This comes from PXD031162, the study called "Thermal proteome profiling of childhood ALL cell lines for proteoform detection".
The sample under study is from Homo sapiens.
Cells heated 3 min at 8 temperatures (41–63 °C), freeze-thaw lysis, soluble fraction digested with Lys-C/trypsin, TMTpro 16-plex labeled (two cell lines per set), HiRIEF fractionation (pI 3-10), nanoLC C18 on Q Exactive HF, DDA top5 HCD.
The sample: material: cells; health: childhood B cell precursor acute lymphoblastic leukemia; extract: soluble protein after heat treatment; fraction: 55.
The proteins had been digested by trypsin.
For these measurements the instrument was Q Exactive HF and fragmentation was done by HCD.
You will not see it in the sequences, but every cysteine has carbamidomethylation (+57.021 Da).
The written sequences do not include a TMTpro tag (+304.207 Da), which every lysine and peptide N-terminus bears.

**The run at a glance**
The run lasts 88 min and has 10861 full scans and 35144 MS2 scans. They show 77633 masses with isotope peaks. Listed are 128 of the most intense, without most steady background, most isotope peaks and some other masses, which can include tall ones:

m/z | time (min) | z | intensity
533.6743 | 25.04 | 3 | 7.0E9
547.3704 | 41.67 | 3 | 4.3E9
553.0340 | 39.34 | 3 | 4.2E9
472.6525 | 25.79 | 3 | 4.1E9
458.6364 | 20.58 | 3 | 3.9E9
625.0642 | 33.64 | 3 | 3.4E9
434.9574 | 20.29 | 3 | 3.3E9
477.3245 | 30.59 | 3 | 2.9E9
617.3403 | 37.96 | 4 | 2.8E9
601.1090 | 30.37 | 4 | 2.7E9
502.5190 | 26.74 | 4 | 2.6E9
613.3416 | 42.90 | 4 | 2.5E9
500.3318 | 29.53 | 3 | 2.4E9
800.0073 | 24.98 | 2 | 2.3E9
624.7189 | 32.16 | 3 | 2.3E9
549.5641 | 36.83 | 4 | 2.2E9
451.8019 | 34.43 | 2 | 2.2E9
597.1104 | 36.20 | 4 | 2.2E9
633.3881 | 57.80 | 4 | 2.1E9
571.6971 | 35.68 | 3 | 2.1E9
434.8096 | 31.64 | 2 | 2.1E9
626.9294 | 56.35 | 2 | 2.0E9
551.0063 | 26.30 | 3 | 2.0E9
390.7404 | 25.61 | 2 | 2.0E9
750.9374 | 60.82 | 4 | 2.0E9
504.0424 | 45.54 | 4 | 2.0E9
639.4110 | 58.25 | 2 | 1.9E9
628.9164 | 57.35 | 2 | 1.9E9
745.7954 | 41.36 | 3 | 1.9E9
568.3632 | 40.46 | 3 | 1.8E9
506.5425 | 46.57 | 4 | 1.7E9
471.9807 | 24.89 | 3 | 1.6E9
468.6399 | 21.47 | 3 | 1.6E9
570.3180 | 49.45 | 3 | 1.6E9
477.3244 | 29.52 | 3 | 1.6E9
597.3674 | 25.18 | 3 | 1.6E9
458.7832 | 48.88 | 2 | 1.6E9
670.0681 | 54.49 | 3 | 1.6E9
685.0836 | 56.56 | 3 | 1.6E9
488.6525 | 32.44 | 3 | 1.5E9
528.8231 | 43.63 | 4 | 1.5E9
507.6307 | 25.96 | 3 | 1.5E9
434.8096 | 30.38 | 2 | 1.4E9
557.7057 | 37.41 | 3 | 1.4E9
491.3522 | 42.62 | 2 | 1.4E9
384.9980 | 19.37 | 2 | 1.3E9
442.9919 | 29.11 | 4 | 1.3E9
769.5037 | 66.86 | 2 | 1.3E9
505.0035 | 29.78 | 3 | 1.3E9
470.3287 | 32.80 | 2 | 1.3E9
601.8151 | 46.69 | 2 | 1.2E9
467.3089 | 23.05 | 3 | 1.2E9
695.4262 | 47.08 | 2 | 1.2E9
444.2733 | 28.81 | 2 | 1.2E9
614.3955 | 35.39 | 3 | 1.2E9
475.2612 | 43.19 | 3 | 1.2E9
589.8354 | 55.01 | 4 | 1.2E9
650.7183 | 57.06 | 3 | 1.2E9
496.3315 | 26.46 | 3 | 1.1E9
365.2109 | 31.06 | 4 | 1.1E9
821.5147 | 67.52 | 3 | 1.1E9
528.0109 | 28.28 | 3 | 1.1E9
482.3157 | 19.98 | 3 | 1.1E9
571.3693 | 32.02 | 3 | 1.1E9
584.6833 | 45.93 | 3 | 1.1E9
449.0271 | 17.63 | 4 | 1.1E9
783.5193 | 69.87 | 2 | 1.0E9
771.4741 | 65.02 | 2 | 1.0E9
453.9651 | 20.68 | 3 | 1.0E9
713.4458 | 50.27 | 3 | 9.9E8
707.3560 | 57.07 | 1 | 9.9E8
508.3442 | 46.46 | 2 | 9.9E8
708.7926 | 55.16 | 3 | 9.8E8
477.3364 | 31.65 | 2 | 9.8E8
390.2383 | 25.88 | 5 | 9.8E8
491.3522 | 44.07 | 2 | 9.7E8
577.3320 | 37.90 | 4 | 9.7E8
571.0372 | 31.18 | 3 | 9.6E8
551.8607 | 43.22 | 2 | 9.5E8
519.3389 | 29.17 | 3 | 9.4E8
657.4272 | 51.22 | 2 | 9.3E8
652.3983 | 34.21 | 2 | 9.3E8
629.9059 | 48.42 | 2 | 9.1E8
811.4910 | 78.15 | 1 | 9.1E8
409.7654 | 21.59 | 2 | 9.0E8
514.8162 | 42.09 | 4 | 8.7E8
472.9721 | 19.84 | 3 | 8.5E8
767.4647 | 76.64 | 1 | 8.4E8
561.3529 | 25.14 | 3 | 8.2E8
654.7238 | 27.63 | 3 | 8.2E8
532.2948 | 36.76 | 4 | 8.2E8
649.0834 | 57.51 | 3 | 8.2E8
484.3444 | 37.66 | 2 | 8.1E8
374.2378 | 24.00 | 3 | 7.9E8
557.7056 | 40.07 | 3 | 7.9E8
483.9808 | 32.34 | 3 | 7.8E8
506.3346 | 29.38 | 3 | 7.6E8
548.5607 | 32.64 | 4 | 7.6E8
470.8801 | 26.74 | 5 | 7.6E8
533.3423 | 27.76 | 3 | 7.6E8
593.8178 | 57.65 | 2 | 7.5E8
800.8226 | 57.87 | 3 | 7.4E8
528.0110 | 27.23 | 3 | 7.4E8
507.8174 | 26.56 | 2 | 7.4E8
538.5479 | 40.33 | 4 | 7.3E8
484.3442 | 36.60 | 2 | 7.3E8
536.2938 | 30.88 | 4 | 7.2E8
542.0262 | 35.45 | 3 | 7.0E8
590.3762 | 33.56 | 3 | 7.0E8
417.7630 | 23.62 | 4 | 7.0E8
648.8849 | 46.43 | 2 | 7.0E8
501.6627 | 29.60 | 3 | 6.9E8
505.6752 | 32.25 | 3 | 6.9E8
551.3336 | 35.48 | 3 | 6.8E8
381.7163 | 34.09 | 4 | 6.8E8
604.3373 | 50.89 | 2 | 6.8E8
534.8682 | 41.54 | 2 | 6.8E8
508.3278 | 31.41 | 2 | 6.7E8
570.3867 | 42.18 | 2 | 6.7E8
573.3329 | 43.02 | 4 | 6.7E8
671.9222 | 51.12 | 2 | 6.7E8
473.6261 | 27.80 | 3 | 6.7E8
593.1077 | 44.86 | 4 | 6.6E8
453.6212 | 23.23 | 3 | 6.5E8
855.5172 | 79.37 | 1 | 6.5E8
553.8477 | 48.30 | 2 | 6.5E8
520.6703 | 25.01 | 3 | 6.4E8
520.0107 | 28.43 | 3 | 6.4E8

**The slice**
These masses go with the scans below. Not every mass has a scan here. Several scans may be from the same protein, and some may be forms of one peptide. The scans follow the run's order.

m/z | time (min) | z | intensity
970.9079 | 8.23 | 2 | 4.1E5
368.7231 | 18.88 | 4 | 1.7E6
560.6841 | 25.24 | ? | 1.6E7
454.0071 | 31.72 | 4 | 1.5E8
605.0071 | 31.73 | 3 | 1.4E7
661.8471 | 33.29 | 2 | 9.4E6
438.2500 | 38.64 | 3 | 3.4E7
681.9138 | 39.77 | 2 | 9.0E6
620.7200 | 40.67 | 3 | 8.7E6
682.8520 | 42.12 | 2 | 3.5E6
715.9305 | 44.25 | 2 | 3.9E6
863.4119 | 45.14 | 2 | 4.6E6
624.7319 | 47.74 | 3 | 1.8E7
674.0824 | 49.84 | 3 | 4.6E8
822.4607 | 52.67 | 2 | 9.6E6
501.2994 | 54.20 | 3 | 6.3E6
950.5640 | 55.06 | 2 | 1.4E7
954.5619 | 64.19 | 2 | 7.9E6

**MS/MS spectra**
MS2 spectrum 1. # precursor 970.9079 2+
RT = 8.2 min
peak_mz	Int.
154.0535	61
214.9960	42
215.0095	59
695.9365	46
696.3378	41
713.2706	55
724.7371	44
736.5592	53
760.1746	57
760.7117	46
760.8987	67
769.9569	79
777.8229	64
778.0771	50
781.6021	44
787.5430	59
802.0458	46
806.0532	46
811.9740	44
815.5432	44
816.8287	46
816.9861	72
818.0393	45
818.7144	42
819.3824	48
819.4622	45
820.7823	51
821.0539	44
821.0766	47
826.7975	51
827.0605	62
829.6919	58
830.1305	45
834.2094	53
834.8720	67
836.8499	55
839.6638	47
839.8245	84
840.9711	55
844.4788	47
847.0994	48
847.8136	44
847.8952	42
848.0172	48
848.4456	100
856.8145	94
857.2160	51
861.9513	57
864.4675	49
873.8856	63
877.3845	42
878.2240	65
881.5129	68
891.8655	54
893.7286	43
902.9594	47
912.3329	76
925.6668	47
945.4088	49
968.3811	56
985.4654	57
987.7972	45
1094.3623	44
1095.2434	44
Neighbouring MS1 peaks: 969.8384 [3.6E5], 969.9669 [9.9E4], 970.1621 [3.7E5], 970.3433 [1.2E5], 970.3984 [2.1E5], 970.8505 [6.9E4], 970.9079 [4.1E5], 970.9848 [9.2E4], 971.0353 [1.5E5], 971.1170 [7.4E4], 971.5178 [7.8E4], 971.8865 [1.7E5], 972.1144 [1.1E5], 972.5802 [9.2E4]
Explained peaks: -
Likeliest peptide: no peptide assigned

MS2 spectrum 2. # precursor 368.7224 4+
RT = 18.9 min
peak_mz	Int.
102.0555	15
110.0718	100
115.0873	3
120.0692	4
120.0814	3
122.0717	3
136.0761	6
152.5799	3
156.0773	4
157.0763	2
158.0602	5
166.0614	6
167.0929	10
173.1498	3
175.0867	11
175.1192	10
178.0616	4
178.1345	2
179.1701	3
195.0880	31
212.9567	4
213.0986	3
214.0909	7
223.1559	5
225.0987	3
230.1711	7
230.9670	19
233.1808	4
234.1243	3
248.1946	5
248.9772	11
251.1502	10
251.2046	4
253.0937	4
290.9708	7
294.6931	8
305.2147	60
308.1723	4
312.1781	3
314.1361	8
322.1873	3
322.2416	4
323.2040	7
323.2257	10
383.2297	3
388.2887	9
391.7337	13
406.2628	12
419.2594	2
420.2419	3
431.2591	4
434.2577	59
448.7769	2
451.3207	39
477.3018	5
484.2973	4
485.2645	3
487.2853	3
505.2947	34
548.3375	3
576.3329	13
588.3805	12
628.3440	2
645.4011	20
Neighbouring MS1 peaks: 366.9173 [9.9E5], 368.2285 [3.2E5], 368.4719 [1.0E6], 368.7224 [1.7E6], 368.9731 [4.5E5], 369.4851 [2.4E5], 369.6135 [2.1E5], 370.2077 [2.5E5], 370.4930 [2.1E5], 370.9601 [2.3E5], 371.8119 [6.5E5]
Explained peaks: 102.0555 = Imm-E | 110.0718 = Imm-H | 167.0929 = internal HG-CO | 195.0880 = internal HG | 223.1559 = internal LH-CO | 251.1502 = internal LH | 294.6931 = y2(2+) | 305.2147 = intact tag | 308.1723 = internal LHG | 322.1873 = internal ALH | 323.2040 = y3(2+) | 391.7337 = y4(2+) | 406.2628 = a1 | 434.2577 = b1 | 451.3207 = y1 | 477.3018 = a2 | 487.2853 = b2-H2O | 505.2947 = b2 | 548.3375 = a3 | 576.3329 = b3 | 588.3805 = y2 | 645.4011 = y3
Likeliest peptide: EAALHGHK as its M+1 isotope [confident, 99%]
Source protein: Ras-related protein Rab-34 (RAB34, Q9BZG1)

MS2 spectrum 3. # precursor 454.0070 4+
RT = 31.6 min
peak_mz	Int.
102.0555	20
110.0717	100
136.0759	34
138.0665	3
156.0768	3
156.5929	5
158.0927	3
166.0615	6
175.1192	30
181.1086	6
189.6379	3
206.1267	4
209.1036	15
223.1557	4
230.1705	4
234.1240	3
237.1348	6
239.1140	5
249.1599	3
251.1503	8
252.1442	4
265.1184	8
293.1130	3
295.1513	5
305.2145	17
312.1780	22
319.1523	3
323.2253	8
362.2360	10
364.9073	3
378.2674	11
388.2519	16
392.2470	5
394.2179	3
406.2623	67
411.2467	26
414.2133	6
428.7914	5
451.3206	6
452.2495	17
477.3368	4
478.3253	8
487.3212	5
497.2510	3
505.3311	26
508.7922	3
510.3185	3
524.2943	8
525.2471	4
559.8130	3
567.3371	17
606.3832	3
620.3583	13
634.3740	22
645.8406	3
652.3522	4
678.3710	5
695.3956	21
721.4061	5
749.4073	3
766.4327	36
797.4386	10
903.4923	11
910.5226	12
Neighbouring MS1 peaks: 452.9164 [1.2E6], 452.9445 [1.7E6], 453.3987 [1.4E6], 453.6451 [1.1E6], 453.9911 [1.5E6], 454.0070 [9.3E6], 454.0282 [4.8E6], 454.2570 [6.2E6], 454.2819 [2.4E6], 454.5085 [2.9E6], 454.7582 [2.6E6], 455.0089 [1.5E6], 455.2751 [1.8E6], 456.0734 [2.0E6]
Explained peaks: 102.0555 = Imm-E | 110.0717 = Imm-H | 136.0759 = Imm-Y | 156.5929 = y2(2+) | 158.0927 = y1-NH3 | 175.1192 = y1 | 181.1086 = internal HA-CO | 206.1267 = y3(2+) | 209.1036 = internal HA | 223.1557 = internal LH-CO | 237.1348 = internal VH | 251.1503 = internal LH | 265.1184 = internal EY-CO | 293.1130 = internal EY | 295.1513 = y2-NH3 | 305.2145 = intact tag | 312.1780 = y2 | 378.2674 = a1 | 394.2179 = y3-NH3 | 406.2623 = b1 | 411.2467 = y3 | 414.2133 = internal YLH | 452.2495 = y8(2+) | 477.3368 = a2 | 487.3212 = b2-H2O | 505.3311 = b2 | 508.7922 = y9(2+) | 510.3185 = y4 | 524.2943 = b6(2+) | 559.8130 = b7(2+) | 567.3371 = y5 | 606.3832 = a3 | 634.3740 = b3 | 645.8406 = y11-H2O(2+) | 652.3522 = b9(2+) | 678.3710 = y6-NH3 | 695.3956 = y6 | 749.4073 = y7-NH3 | 766.4327 = y7 | 797.4386 = b4 | 903.4923 = y8 | 910.5226 = b5
Likeliest peptide: TVEYLHAQGVVHR [confident, 99%]
Source protein: Ribosomal protein S6 kinase alpha-3 (RPS6KA3, P51812)

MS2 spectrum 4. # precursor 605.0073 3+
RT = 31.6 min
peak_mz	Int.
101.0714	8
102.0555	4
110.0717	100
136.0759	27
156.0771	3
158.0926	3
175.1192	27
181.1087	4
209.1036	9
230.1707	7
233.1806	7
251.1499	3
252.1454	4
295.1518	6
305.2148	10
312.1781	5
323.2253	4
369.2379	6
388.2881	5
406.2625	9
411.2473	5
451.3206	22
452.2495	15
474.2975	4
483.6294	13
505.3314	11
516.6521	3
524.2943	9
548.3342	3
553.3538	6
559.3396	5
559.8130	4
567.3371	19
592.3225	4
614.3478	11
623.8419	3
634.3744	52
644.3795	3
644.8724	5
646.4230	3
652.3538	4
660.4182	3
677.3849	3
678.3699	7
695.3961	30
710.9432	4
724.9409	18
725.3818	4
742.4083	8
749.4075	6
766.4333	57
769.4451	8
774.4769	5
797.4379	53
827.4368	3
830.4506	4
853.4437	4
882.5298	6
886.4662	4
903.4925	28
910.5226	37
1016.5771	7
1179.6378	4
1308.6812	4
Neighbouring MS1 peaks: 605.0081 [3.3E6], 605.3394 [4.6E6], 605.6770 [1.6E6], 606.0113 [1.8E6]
Same neutral mass as scan 3, in a different charge state and at about the same time. Recurring here: that scan's y1, y2, y3, y5, y6, y7, y8 and y8(2+).
Explained peaks: 101.0714 = Imm-Q | 102.0555 = Imm-E | 110.0717 = Imm-H | 136.0759 = Imm-Y | 158.0926 = y1-NH3 | 175.1192 = y1 | 181.1087 = internal HA-CO | 209.1036 = internal HA | 251.1499 = internal LH | 295.1518 = y2-NH3 | 305.2148 = intact tag | 312.1781 = y2 | 406.2625 = b1 | 411.2473 = y3 | 452.2495 = y8(2+) | 505.3314 = b2 | 524.2943 = b6(2+) | 559.8130 = b7(2+) | 567.3371 = y5 | 623.8419 = b8(2+) | 634.3744 = b3 | 652.3538 = b9(2+) | 678.3699 = y6-NH3 | 695.3961 = y6 | 749.4075 = y7-NH3 | 766.4333 = y7 | 769.4451 = a4 | 797.4379 = b4 | 882.5298 = a5 | 886.4662 = y8-NH3 | 903.4925 = y8 | 910.5226 = b5 | 1016.5771 = y9 | 1179.6378 = y10 | 1308.6812 = y11
Likeliest peptide: TVEYLHAQGVVHR [confident, 99%]
Source protein: Ribosomal protein S6 kinase alpha-3 (RPS6KA3, P51812)

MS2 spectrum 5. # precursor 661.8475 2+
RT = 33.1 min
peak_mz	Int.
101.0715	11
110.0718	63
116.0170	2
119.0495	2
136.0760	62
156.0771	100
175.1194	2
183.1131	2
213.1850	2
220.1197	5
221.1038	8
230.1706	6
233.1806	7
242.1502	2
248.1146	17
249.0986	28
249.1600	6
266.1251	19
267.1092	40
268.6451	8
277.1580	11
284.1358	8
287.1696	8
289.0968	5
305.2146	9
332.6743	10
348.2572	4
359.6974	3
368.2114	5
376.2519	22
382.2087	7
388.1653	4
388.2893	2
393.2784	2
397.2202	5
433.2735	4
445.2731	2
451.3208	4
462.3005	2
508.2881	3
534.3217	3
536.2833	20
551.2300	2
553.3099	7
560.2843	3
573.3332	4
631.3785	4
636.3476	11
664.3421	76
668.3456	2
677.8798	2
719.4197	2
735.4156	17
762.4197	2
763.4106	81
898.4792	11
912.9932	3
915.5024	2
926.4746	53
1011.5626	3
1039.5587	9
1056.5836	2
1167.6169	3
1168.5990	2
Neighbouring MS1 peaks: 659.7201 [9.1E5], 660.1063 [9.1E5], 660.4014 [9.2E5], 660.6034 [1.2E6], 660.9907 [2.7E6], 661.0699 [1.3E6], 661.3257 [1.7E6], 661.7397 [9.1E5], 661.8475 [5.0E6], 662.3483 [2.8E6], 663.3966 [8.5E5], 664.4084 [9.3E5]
Explained peaks: 101.0715 = Imm-Q | 110.0718 = Imm-H | 136.0760 = Imm-Y | 156.0771 = y1 | 242.1502 = internal IQ | 266.1251 = y2-H2O | 267.1092 = y2-NH3 | 284.1358 = y2 | 289.0968 = internal CQ | 305.2146 = intact tag | 348.2572 = a1 | 376.2519 = b1 | 388.1653 = internal CQV | 397.2202 = y3 | 508.2881 = a2 | 536.2833 = b2 | 551.2300 = internal CQVY | 560.2843 = y4 | 636.3476 = a3 | 664.3421 = b3 | 735.4156 = a4 | 763.4106 = b4 | 898.4792 = a5 | 926.4746 = b5 | 1011.5626 = a6 | 1039.5587 = b6 | 1167.6169 = b7
Likeliest peptide: ACQVYIQH [confident, 99%]
Source protein: Protein flightless-1 homolog (FLII, Q13045)

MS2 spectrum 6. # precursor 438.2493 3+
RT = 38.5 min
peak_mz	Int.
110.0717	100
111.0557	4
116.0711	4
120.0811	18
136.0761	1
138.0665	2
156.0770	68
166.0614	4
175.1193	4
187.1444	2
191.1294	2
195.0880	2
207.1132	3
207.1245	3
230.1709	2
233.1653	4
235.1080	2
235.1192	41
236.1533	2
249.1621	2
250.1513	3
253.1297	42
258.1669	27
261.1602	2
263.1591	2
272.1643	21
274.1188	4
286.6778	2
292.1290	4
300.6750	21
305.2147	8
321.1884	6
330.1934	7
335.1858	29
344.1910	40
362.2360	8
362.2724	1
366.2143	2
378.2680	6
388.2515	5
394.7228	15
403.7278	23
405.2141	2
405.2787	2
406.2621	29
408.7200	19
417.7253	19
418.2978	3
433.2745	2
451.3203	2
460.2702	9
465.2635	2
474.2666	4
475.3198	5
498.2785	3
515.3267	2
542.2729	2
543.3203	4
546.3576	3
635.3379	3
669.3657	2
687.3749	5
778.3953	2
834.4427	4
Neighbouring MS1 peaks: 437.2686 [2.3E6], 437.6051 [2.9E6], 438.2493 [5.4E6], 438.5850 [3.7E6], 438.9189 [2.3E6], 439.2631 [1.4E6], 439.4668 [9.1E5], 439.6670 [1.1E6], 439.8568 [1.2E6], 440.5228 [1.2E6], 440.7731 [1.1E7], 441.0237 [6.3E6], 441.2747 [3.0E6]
Explained peaks: 110.0717 = Imm-H | 120.0811 = Imm-F | 138.0665 = y1-H2O | 156.0770 = y1 | 195.0880 = internal HG | 207.1132 = internal SF-CO | 233.1653 = internal FI-CO | 235.1080 = internal SF | 235.1192 = y2-H2O | 253.1297 = y2 | 261.1602 = internal FI | 263.1591 = b2-H2O(2+) | 272.1643 = b2(2+) | 274.1188 = internal GSF-H2O | 292.1290 = internal GSF | 300.6750 = b3(2+) | 305.2147 = intact tag | 335.1858 = b4-H2O(2+) | 344.1910 = b4(2+) | 366.2143 = y3 | 378.2680 = a1 | 405.2141 = internal GSFI | 406.2621 = b1 | 408.7200 = b5-H2O(2+) | 417.7253 = b5(2+) | 465.2635 = b6-H2O(2+) | 474.2666 = b6(2+) | 515.3267 = a2 | 543.3203 = b2 | 669.3657 = b4-H2O | 687.3749 = b4 | 834.4427 = b5
Likeliest peptide: THGSFILPH [confident, 99%]
Source protein: Cytosolic iron-sulfur assembly component 3 (CIAO3, Q9H6Q4)

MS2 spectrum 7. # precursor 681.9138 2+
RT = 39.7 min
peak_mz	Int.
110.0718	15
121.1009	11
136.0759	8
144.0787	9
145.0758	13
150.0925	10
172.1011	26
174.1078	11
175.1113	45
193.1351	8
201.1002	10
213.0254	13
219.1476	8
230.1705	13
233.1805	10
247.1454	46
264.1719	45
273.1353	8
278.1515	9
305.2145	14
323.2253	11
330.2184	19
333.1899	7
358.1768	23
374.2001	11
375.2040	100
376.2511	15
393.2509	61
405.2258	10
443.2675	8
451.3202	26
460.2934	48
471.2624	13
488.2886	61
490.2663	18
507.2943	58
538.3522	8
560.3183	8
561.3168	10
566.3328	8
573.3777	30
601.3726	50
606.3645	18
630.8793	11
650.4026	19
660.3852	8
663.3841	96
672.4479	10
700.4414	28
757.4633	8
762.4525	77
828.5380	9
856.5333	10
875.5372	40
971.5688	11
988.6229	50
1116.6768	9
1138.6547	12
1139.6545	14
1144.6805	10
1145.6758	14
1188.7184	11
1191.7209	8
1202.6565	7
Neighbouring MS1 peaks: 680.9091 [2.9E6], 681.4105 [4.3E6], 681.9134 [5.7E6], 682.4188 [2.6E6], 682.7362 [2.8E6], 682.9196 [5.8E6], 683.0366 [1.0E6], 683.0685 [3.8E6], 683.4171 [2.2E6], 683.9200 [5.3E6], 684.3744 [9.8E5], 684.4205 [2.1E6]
Explained peaks: -
Likeliest peptide: no peptide assigned

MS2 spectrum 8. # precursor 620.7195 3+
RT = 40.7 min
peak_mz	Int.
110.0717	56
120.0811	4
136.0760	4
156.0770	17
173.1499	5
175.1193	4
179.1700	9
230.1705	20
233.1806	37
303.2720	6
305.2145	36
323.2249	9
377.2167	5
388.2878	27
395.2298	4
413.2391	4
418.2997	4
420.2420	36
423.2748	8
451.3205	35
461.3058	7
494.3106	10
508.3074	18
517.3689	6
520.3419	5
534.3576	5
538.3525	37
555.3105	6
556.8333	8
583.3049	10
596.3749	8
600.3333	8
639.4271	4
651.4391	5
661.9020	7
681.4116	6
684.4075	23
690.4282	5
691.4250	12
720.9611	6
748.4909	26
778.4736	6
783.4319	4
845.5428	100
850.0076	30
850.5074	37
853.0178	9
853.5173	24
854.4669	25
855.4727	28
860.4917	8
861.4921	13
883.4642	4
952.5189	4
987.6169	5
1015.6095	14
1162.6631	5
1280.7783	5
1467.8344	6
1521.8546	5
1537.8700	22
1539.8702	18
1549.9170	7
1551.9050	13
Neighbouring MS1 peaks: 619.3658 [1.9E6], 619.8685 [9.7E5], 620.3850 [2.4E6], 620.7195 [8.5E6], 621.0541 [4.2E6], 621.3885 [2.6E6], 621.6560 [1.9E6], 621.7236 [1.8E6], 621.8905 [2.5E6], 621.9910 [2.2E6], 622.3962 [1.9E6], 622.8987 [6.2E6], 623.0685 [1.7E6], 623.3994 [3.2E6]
Explained peaks: 136.0760 = Imm-Y | 305.2145 = intact tag | 395.2298 = internal PPIS | 420.2420 = b1 | 423.2748 = y5(2+) | 451.3205 = y1 | 508.3074 = b3(2+) | 520.3419 = y2-H2O | 538.3525 = y2 | 555.3105 = a2 | 556.8333 = b4(2+) | 583.3049 = b2 | 639.4271 = y6(2+) | 651.4391 = y3 | 661.9020 = b6(2+) | 720.9611 = y7(2+) | 748.4909 = y4 | 845.5428 = y5 | 987.6169 = a3 | 1015.6095 = b3
Likeliest peptide: DYKPPISK [confident, 99%]
Source protein: SR-related and CTD-associated factor 8 (SCAF8, Q9UPN6)

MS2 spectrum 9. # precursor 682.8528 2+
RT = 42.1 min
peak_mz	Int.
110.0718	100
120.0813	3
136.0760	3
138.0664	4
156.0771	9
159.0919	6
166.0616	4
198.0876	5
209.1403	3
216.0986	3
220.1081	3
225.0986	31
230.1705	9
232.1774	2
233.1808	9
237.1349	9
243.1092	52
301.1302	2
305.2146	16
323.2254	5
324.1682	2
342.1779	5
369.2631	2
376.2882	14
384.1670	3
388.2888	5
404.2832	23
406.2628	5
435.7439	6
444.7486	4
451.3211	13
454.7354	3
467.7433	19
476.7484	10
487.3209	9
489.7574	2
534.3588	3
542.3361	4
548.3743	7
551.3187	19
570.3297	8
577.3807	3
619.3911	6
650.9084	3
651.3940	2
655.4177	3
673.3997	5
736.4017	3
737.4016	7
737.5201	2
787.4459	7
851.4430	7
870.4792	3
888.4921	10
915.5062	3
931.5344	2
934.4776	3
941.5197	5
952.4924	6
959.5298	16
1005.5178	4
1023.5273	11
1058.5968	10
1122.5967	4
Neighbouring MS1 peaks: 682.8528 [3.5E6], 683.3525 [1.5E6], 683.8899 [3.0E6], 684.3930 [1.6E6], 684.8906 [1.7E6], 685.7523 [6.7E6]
Explained peaks: 110.0718 = Imm-H | 159.0919 = Imm-W | 198.0876 = internal NT-H2O | 209.1403 = internal VH-CO | 216.0986 = internal NT | 225.0986 = y2-H2O | 237.1349 = internal VH | 243.1092 = y2 | 301.1302 = internal WN | 305.2146 = intact tag | 324.1682 = y3-H2O | 342.1779 = y3 | 376.2882 = a1 | 404.2832 = b1 | 487.3209 = b2-CH4SO | 551.3187 = b2 | 673.3997 = b3-CH4SO | 737.4016 = b3 | 787.4459 = b4-CH4SO | 851.4430 = b4 | 888.4921 = b5-CH4SO | 934.4776 = b5-H2O | 952.4924 = b5 | 959.5298 = b6-CH4SO | 1005.5178 = b6-H2O | 1023.5273 = b6 | 1058.5968 = b7-CH4SO | 1122.5967 = b7
Likeliest peptide: VM(+15.99)WNTAVHS [confident, 99%]
Source protein: Glutathione reductase, mitochondrial (GSR, P00390)

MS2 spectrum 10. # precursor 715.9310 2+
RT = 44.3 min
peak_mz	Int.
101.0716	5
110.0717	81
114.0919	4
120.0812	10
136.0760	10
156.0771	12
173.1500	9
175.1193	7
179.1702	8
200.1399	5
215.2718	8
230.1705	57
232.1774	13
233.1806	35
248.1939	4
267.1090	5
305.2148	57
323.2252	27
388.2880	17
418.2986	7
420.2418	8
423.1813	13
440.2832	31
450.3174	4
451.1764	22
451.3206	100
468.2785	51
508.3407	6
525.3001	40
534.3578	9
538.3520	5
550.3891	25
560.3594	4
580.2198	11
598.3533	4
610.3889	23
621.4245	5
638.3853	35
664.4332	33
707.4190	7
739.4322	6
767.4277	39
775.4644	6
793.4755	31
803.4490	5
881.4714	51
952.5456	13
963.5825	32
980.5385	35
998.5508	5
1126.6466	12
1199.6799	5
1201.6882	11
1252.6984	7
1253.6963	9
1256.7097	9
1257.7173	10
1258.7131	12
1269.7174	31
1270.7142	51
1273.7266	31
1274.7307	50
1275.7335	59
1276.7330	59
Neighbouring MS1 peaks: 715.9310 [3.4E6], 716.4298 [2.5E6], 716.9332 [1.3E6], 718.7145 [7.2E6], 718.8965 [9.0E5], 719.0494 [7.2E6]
Explained peaks: 136.0760 = Imm-Y | 305.2148 = intact tag | 440.2832 = a1 | 451.3206 = y1 | 468.2785 = b1 | 525.3001 = b2 | 550.3891 = y2 | 610.3889 = a3 | 638.3853 = b3 | 664.4332 = y3 | 707.4190 = p-NH3(2+) | 739.4322 = a4 | 767.4277 = b4 | 775.4644 = y4-H2O | 793.4755 = y4 | 881.4714 = b5 | 952.5456 = a6 | 963.5825 = y6 | 980.5385 = b6
Likeliest peptide: YGIENVK [confident, 99%]
Source protein: Glutathione reductase, mitochondrial (GSR, P00390)

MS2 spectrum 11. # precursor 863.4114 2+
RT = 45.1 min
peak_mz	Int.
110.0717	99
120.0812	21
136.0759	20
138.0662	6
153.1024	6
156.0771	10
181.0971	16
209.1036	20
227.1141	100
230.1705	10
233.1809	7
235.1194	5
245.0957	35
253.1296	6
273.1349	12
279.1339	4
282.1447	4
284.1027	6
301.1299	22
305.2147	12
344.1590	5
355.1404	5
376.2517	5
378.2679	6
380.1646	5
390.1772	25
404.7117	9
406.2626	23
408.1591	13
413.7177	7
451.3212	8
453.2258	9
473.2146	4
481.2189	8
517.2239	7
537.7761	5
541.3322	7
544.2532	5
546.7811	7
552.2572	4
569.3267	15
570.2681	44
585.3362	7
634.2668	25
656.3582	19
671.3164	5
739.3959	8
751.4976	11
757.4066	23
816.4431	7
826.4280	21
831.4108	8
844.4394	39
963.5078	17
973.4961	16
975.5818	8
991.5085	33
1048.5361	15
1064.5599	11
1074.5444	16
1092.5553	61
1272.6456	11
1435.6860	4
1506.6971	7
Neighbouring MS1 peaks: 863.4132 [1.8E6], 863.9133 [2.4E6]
Explained peaks: 110.0717 = Imm-H | 120.0812 = Imm-F | 136.0759 = Imm-Y | 209.1036 = y2-H2O | 227.1141 = y2 | 245.0957 = internal PM(+15.99) | 273.1349 = internal YH-CO | 301.1299 = internal YH | 305.2147 = intact tag | 378.2679 = a1 | 390.1772 = y3 | 406.2626 = b1 | 408.1591 = internal PM(+15.99)Y | 473.2146 = y4-CH4SO | 541.3322 = a2 | 569.3267 = b2 | 570.2681 = y5-CH4SO | 634.2668 = y5 | 656.3582 = b3 | 671.3164 = y6-CH4SO | 739.3959 = b4-H2O | 757.4066 = b4 | 816.4431 = a5 | 826.4280 = b5-H2O | 831.4108 = p-CH4SO(2+) | 844.4394 = b5 | 963.5078 = a6 | 973.4961 = b6-H2O | 991.5085 = b6 | 1064.5599 = a7 | 1074.5444 = b7-H2O | 1092.5553 = b7 | 1272.6456 = b9-CH4SO
Likeliest peptide: TYSTSFTPM(+15.99)YHA [confident, 99%]
Source protein: Glutathione reductase, mitochondrial (GSR, P00390)

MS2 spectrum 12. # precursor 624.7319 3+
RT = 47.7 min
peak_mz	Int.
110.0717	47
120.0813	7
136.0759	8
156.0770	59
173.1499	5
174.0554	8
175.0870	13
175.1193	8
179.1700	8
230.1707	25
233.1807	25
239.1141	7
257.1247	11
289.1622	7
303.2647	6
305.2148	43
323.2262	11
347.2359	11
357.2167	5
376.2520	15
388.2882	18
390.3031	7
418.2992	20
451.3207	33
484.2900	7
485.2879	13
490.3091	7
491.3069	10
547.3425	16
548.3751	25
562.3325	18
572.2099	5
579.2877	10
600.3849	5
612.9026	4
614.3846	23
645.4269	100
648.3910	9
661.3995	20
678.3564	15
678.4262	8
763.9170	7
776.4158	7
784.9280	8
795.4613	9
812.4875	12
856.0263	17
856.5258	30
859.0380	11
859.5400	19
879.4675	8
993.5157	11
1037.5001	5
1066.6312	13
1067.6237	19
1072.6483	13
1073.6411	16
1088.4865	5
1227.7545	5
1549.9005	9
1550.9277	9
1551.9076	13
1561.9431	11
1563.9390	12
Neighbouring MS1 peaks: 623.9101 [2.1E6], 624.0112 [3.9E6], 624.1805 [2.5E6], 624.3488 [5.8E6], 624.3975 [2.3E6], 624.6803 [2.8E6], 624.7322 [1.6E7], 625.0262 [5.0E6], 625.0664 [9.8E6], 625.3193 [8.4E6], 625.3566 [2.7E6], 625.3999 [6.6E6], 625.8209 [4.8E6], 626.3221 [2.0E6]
Explained peaks: 120.0813 = Imm-F | 305.2148 = intact tag | 390.3031 = a1 | 418.2992 = b1 | 451.3207 = y1 | 547.3425 = b2 | 548.3751 = y2 | 612.9026 = y5(2+) | 614.3846 = b5(2+) | 645.4269 = y3 | 648.3910 = b3 | 795.4613 = b4 | 1227.7545 = b5
Likeliest peptide: LETFKPPK [confident, 99%]
Source protein: U3 small nucleolar RNA-associated protein 25 homolog (UTP25, Q68CQ4)

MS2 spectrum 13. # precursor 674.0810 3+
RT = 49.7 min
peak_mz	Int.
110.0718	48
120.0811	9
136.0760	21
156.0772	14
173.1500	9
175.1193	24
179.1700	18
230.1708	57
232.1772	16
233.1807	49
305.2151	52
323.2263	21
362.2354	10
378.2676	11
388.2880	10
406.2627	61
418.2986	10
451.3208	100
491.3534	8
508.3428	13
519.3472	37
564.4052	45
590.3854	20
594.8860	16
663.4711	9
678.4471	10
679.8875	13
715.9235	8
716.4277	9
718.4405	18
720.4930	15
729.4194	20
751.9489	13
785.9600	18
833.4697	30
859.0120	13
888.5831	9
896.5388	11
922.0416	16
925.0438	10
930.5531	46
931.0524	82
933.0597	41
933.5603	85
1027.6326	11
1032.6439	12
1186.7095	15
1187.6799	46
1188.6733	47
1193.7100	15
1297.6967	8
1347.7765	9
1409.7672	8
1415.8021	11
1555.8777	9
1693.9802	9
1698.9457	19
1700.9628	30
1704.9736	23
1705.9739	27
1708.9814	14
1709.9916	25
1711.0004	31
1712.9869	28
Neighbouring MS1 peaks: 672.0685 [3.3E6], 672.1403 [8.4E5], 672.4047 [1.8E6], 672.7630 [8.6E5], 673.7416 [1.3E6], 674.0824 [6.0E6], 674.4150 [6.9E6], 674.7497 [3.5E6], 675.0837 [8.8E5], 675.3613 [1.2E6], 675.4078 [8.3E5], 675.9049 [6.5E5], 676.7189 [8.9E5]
Explained peaks: -
Likeliest peptide: unidentified

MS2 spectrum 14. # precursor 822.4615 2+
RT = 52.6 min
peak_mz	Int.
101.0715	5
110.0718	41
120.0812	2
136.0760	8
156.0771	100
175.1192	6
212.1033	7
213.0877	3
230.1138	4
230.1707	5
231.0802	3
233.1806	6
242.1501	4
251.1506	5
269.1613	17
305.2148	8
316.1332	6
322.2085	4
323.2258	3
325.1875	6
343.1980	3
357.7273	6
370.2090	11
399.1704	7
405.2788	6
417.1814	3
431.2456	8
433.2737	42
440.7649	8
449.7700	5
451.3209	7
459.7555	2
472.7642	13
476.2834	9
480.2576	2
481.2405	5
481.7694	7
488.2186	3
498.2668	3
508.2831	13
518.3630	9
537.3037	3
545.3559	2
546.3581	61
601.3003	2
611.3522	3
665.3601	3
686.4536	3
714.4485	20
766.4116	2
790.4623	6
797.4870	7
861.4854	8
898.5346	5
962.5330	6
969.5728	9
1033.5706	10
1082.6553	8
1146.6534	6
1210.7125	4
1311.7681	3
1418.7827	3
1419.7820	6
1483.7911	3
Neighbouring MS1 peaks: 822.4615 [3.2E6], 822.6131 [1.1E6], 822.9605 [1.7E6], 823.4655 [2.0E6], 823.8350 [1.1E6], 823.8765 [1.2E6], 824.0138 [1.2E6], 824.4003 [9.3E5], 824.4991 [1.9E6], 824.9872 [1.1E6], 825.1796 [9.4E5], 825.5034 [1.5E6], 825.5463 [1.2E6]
Explained peaks: 101.0715 = Imm-Q | 110.0718 = Imm-H | 156.0771 = y1 | 212.1033 = internal QT-H2O | 230.1138 = internal QT | 242.1501 = internal LQ | 251.1506 = y2-H2O | 269.1613 = y2 | 305.2148 = intact tag | 316.1332 = internal PAM(+15.99) | 325.1875 = internal LQT-H2O | 343.1980 = internal LQT | 370.2090 = y3 | 405.2788 = a1 | 417.1814 = internal PAM(+15.99)T | 433.2737 = b1 | 480.2576 = y4-H2O | 481.2405 = y4-NH3 | 488.2186 = internal PAM(+15.99)TA | 498.2668 = y4 | 518.3630 = a2 | 546.3581 = b2 | 601.3003 = internal PAM(+15.99)TAL | 611.3522 = y5 | 665.3601 = y6-NH3 | 686.4536 = a4 | 714.4485 = b4 | 766.4116 = y7-NH3 | 790.4623 = p-CH4SO(2+) | 797.4870 = b5-CH4SO | 861.4854 = b5 | 898.5346 = b6-CH4SO | 962.5330 = b6 | 969.5728 = b7-CH4SO | 1033.5706 = b7 | 1082.6553 = b8-CH4SO | 1146.6534 = b8 | 1210.7125 = b9-CH4SO | 1311.7681 = b10-CH4SO
Likeliest peptide: QLPAM(+15.99)TALQTLH [confident, 99%]
Source protein: Protein flightless-1 homolog (FLII, Q13045)

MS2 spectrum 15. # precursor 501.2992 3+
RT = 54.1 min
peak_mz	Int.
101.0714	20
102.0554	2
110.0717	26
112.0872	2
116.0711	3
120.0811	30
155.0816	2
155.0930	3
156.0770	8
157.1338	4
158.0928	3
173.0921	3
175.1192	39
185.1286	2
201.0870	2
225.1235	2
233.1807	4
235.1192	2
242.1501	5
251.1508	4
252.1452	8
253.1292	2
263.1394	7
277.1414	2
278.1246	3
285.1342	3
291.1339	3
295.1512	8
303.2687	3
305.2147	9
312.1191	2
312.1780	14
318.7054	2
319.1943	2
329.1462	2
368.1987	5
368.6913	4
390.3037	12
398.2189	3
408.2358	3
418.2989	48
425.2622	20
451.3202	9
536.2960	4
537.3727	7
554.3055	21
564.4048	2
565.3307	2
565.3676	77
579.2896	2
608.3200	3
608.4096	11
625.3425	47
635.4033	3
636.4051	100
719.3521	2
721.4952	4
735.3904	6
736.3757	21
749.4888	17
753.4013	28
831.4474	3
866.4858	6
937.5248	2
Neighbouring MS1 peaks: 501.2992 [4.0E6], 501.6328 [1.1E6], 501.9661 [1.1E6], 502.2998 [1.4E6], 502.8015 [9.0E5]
Explained peaks: 101.0714 = Imm-Q | 102.0554 = Imm-E | 110.0717 = Imm-H | 112.0872 = Imm-R-NH3 | 120.0811 = Imm-F | 157.1338 = internal AL-CO | 158.0928 = y1-NH3 | 173.0921 = internal AE-CO | 175.1192 = y1 | 185.1286 = internal AL | 201.0870 = internal AE | 242.1501 = internal LQ | 251.1508 = internal IH | 295.1512 = y2-NH3 | 305.2147 = intact tag | 312.1780 = y2 | 329.1462 = internal QAE | 368.1987 = y6-H2O(2+) | 368.6913 = y6-NH3(2+) | 390.3037 = a1 | 408.2358 = y3-NH3 | 418.2989 = b1 | 425.2622 = y3 | 536.2960 = y4-H2O | 537.3727 = a2 | 554.3055 = y4 | 565.3676 = b2 | 608.3200 = y5-NH3 | 608.4096 = a3 | 625.3425 = y5 | 636.4051 = b3 | 721.4952 = a4 | 735.3904 = y6-H2O | 736.3757 = y6-NH3 | 749.4888 = b4 | 753.4013 = y6 | 866.4858 = y7 | 937.5248 = y8
Likeliest peptide: LFALQAEIHR [confident, 99%]
Source protein: WD repeat-containing protein 91 (WDR91, A4D1P6)

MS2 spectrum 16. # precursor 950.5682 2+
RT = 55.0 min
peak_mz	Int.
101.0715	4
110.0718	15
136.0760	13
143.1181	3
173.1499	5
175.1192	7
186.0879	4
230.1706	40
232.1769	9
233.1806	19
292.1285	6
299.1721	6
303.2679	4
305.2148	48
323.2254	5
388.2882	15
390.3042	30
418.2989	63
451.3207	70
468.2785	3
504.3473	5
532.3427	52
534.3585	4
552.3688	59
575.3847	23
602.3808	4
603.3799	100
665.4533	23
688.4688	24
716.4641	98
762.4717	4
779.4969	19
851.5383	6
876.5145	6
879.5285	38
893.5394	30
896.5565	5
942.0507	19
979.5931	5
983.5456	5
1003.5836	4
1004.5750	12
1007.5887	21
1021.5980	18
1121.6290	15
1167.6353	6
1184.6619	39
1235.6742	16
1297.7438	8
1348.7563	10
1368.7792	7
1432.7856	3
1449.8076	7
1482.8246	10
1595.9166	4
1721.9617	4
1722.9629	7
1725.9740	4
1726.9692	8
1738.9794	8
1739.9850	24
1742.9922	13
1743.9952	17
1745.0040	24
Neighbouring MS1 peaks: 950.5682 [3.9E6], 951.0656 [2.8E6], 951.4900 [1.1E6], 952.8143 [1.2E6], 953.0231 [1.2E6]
Explained peaks: 101.0715 = Imm-Q | 136.0760 = Imm-Y | 186.0879 = internal NA | 292.1285 = internal YQ | 299.1721 = internal NAI | 305.2148 = intact tag | 390.3042 = a1 | 418.2989 = b1 | 451.3207 = y1 | 504.3473 = a2 | 532.3427 = b2 | 534.3585 = y2-H2O | 552.3688 = y2 | 575.3847 = a3 | 603.3799 = b3 | 665.4533 = y3 | 688.4688 = a4 | 716.4641 = b4 | 762.4717 = y4-NH3 | 779.4969 = y4 | 851.5383 = a5 | 876.5145 = y5-NH3 | 879.5285 = b5 | 893.5394 = y5 | 942.0507 = p-NH3(2+) | 979.5931 = a6 | 1003.5836 = y6-H2O | 1004.5750 = y6-NH3 | 1007.5887 = b6 | 1021.5980 = y6 | 1121.6290 = b7 | 1167.6353 = y7-NH3 | 1184.6619 = y7 | 1235.6742 = b8 | 1297.7438 = y8 | 1348.7563 = b9 | 1368.7792 = y9 | 1432.7856 = b10-NH3 | 1449.8076 = b10 | 1482.8246 = y10
Likeliest peptide: LNAIYQNNLTK [fairly confident, 90%]
Source protein: Glutathione reductase, mitochondrial (GSR, P00390)

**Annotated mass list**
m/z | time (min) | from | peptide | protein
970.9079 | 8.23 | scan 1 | unlabelled | -
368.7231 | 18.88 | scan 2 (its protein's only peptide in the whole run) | EAALHGHK as its M+1 isotope | RAB34 (rests on one peptide)
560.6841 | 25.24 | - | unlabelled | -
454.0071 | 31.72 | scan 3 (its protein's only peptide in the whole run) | TVEYLHAQGVVHR | RPS6KA3 (rests on one peptide)
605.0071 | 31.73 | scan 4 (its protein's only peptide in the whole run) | TVEYLHAQGVVHR | RPS6KA3 (rests on one peptide)
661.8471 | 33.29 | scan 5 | ACQVYIQH | FLII
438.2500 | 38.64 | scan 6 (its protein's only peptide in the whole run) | THGSFILPH | CIAO3 (rests on one peptide)
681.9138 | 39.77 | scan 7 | unlabelled | -
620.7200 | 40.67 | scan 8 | DYKPPISK | SCAF8
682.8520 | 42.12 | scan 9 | VM(+15.99)WNTAVHS | GSR
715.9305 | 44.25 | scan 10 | YGIENVK | GSR
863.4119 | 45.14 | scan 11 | TYSTSFTPM(+15.99)YHA | GSR
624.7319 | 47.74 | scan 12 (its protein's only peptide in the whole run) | LETFKPPK | UTP25 (rests on one peptide)
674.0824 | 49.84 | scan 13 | unlabelled | -
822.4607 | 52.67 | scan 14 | QLPAM(+15.99)TALQTLH | FLII
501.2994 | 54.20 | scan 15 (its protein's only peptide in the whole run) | LFALQAEIHR | WDR91 (rests on one peptide)
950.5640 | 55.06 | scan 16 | LNAIYQNNLTK | GSR
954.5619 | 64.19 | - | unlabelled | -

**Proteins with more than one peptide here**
- Scans 5 and 14: 2 peptides of Protein flightless-1 homolog (FLII, Q13045). These scans cover residues 193-204 and 1223-1230 of its 1269 residues.
- Scans 9, 10, 11 and 16: 4 peptides of Glutathione reductase, mitochondrial (GSR, P00390). These scans cover residues 112-120, 154-164 and 435-453 of its 522 residues.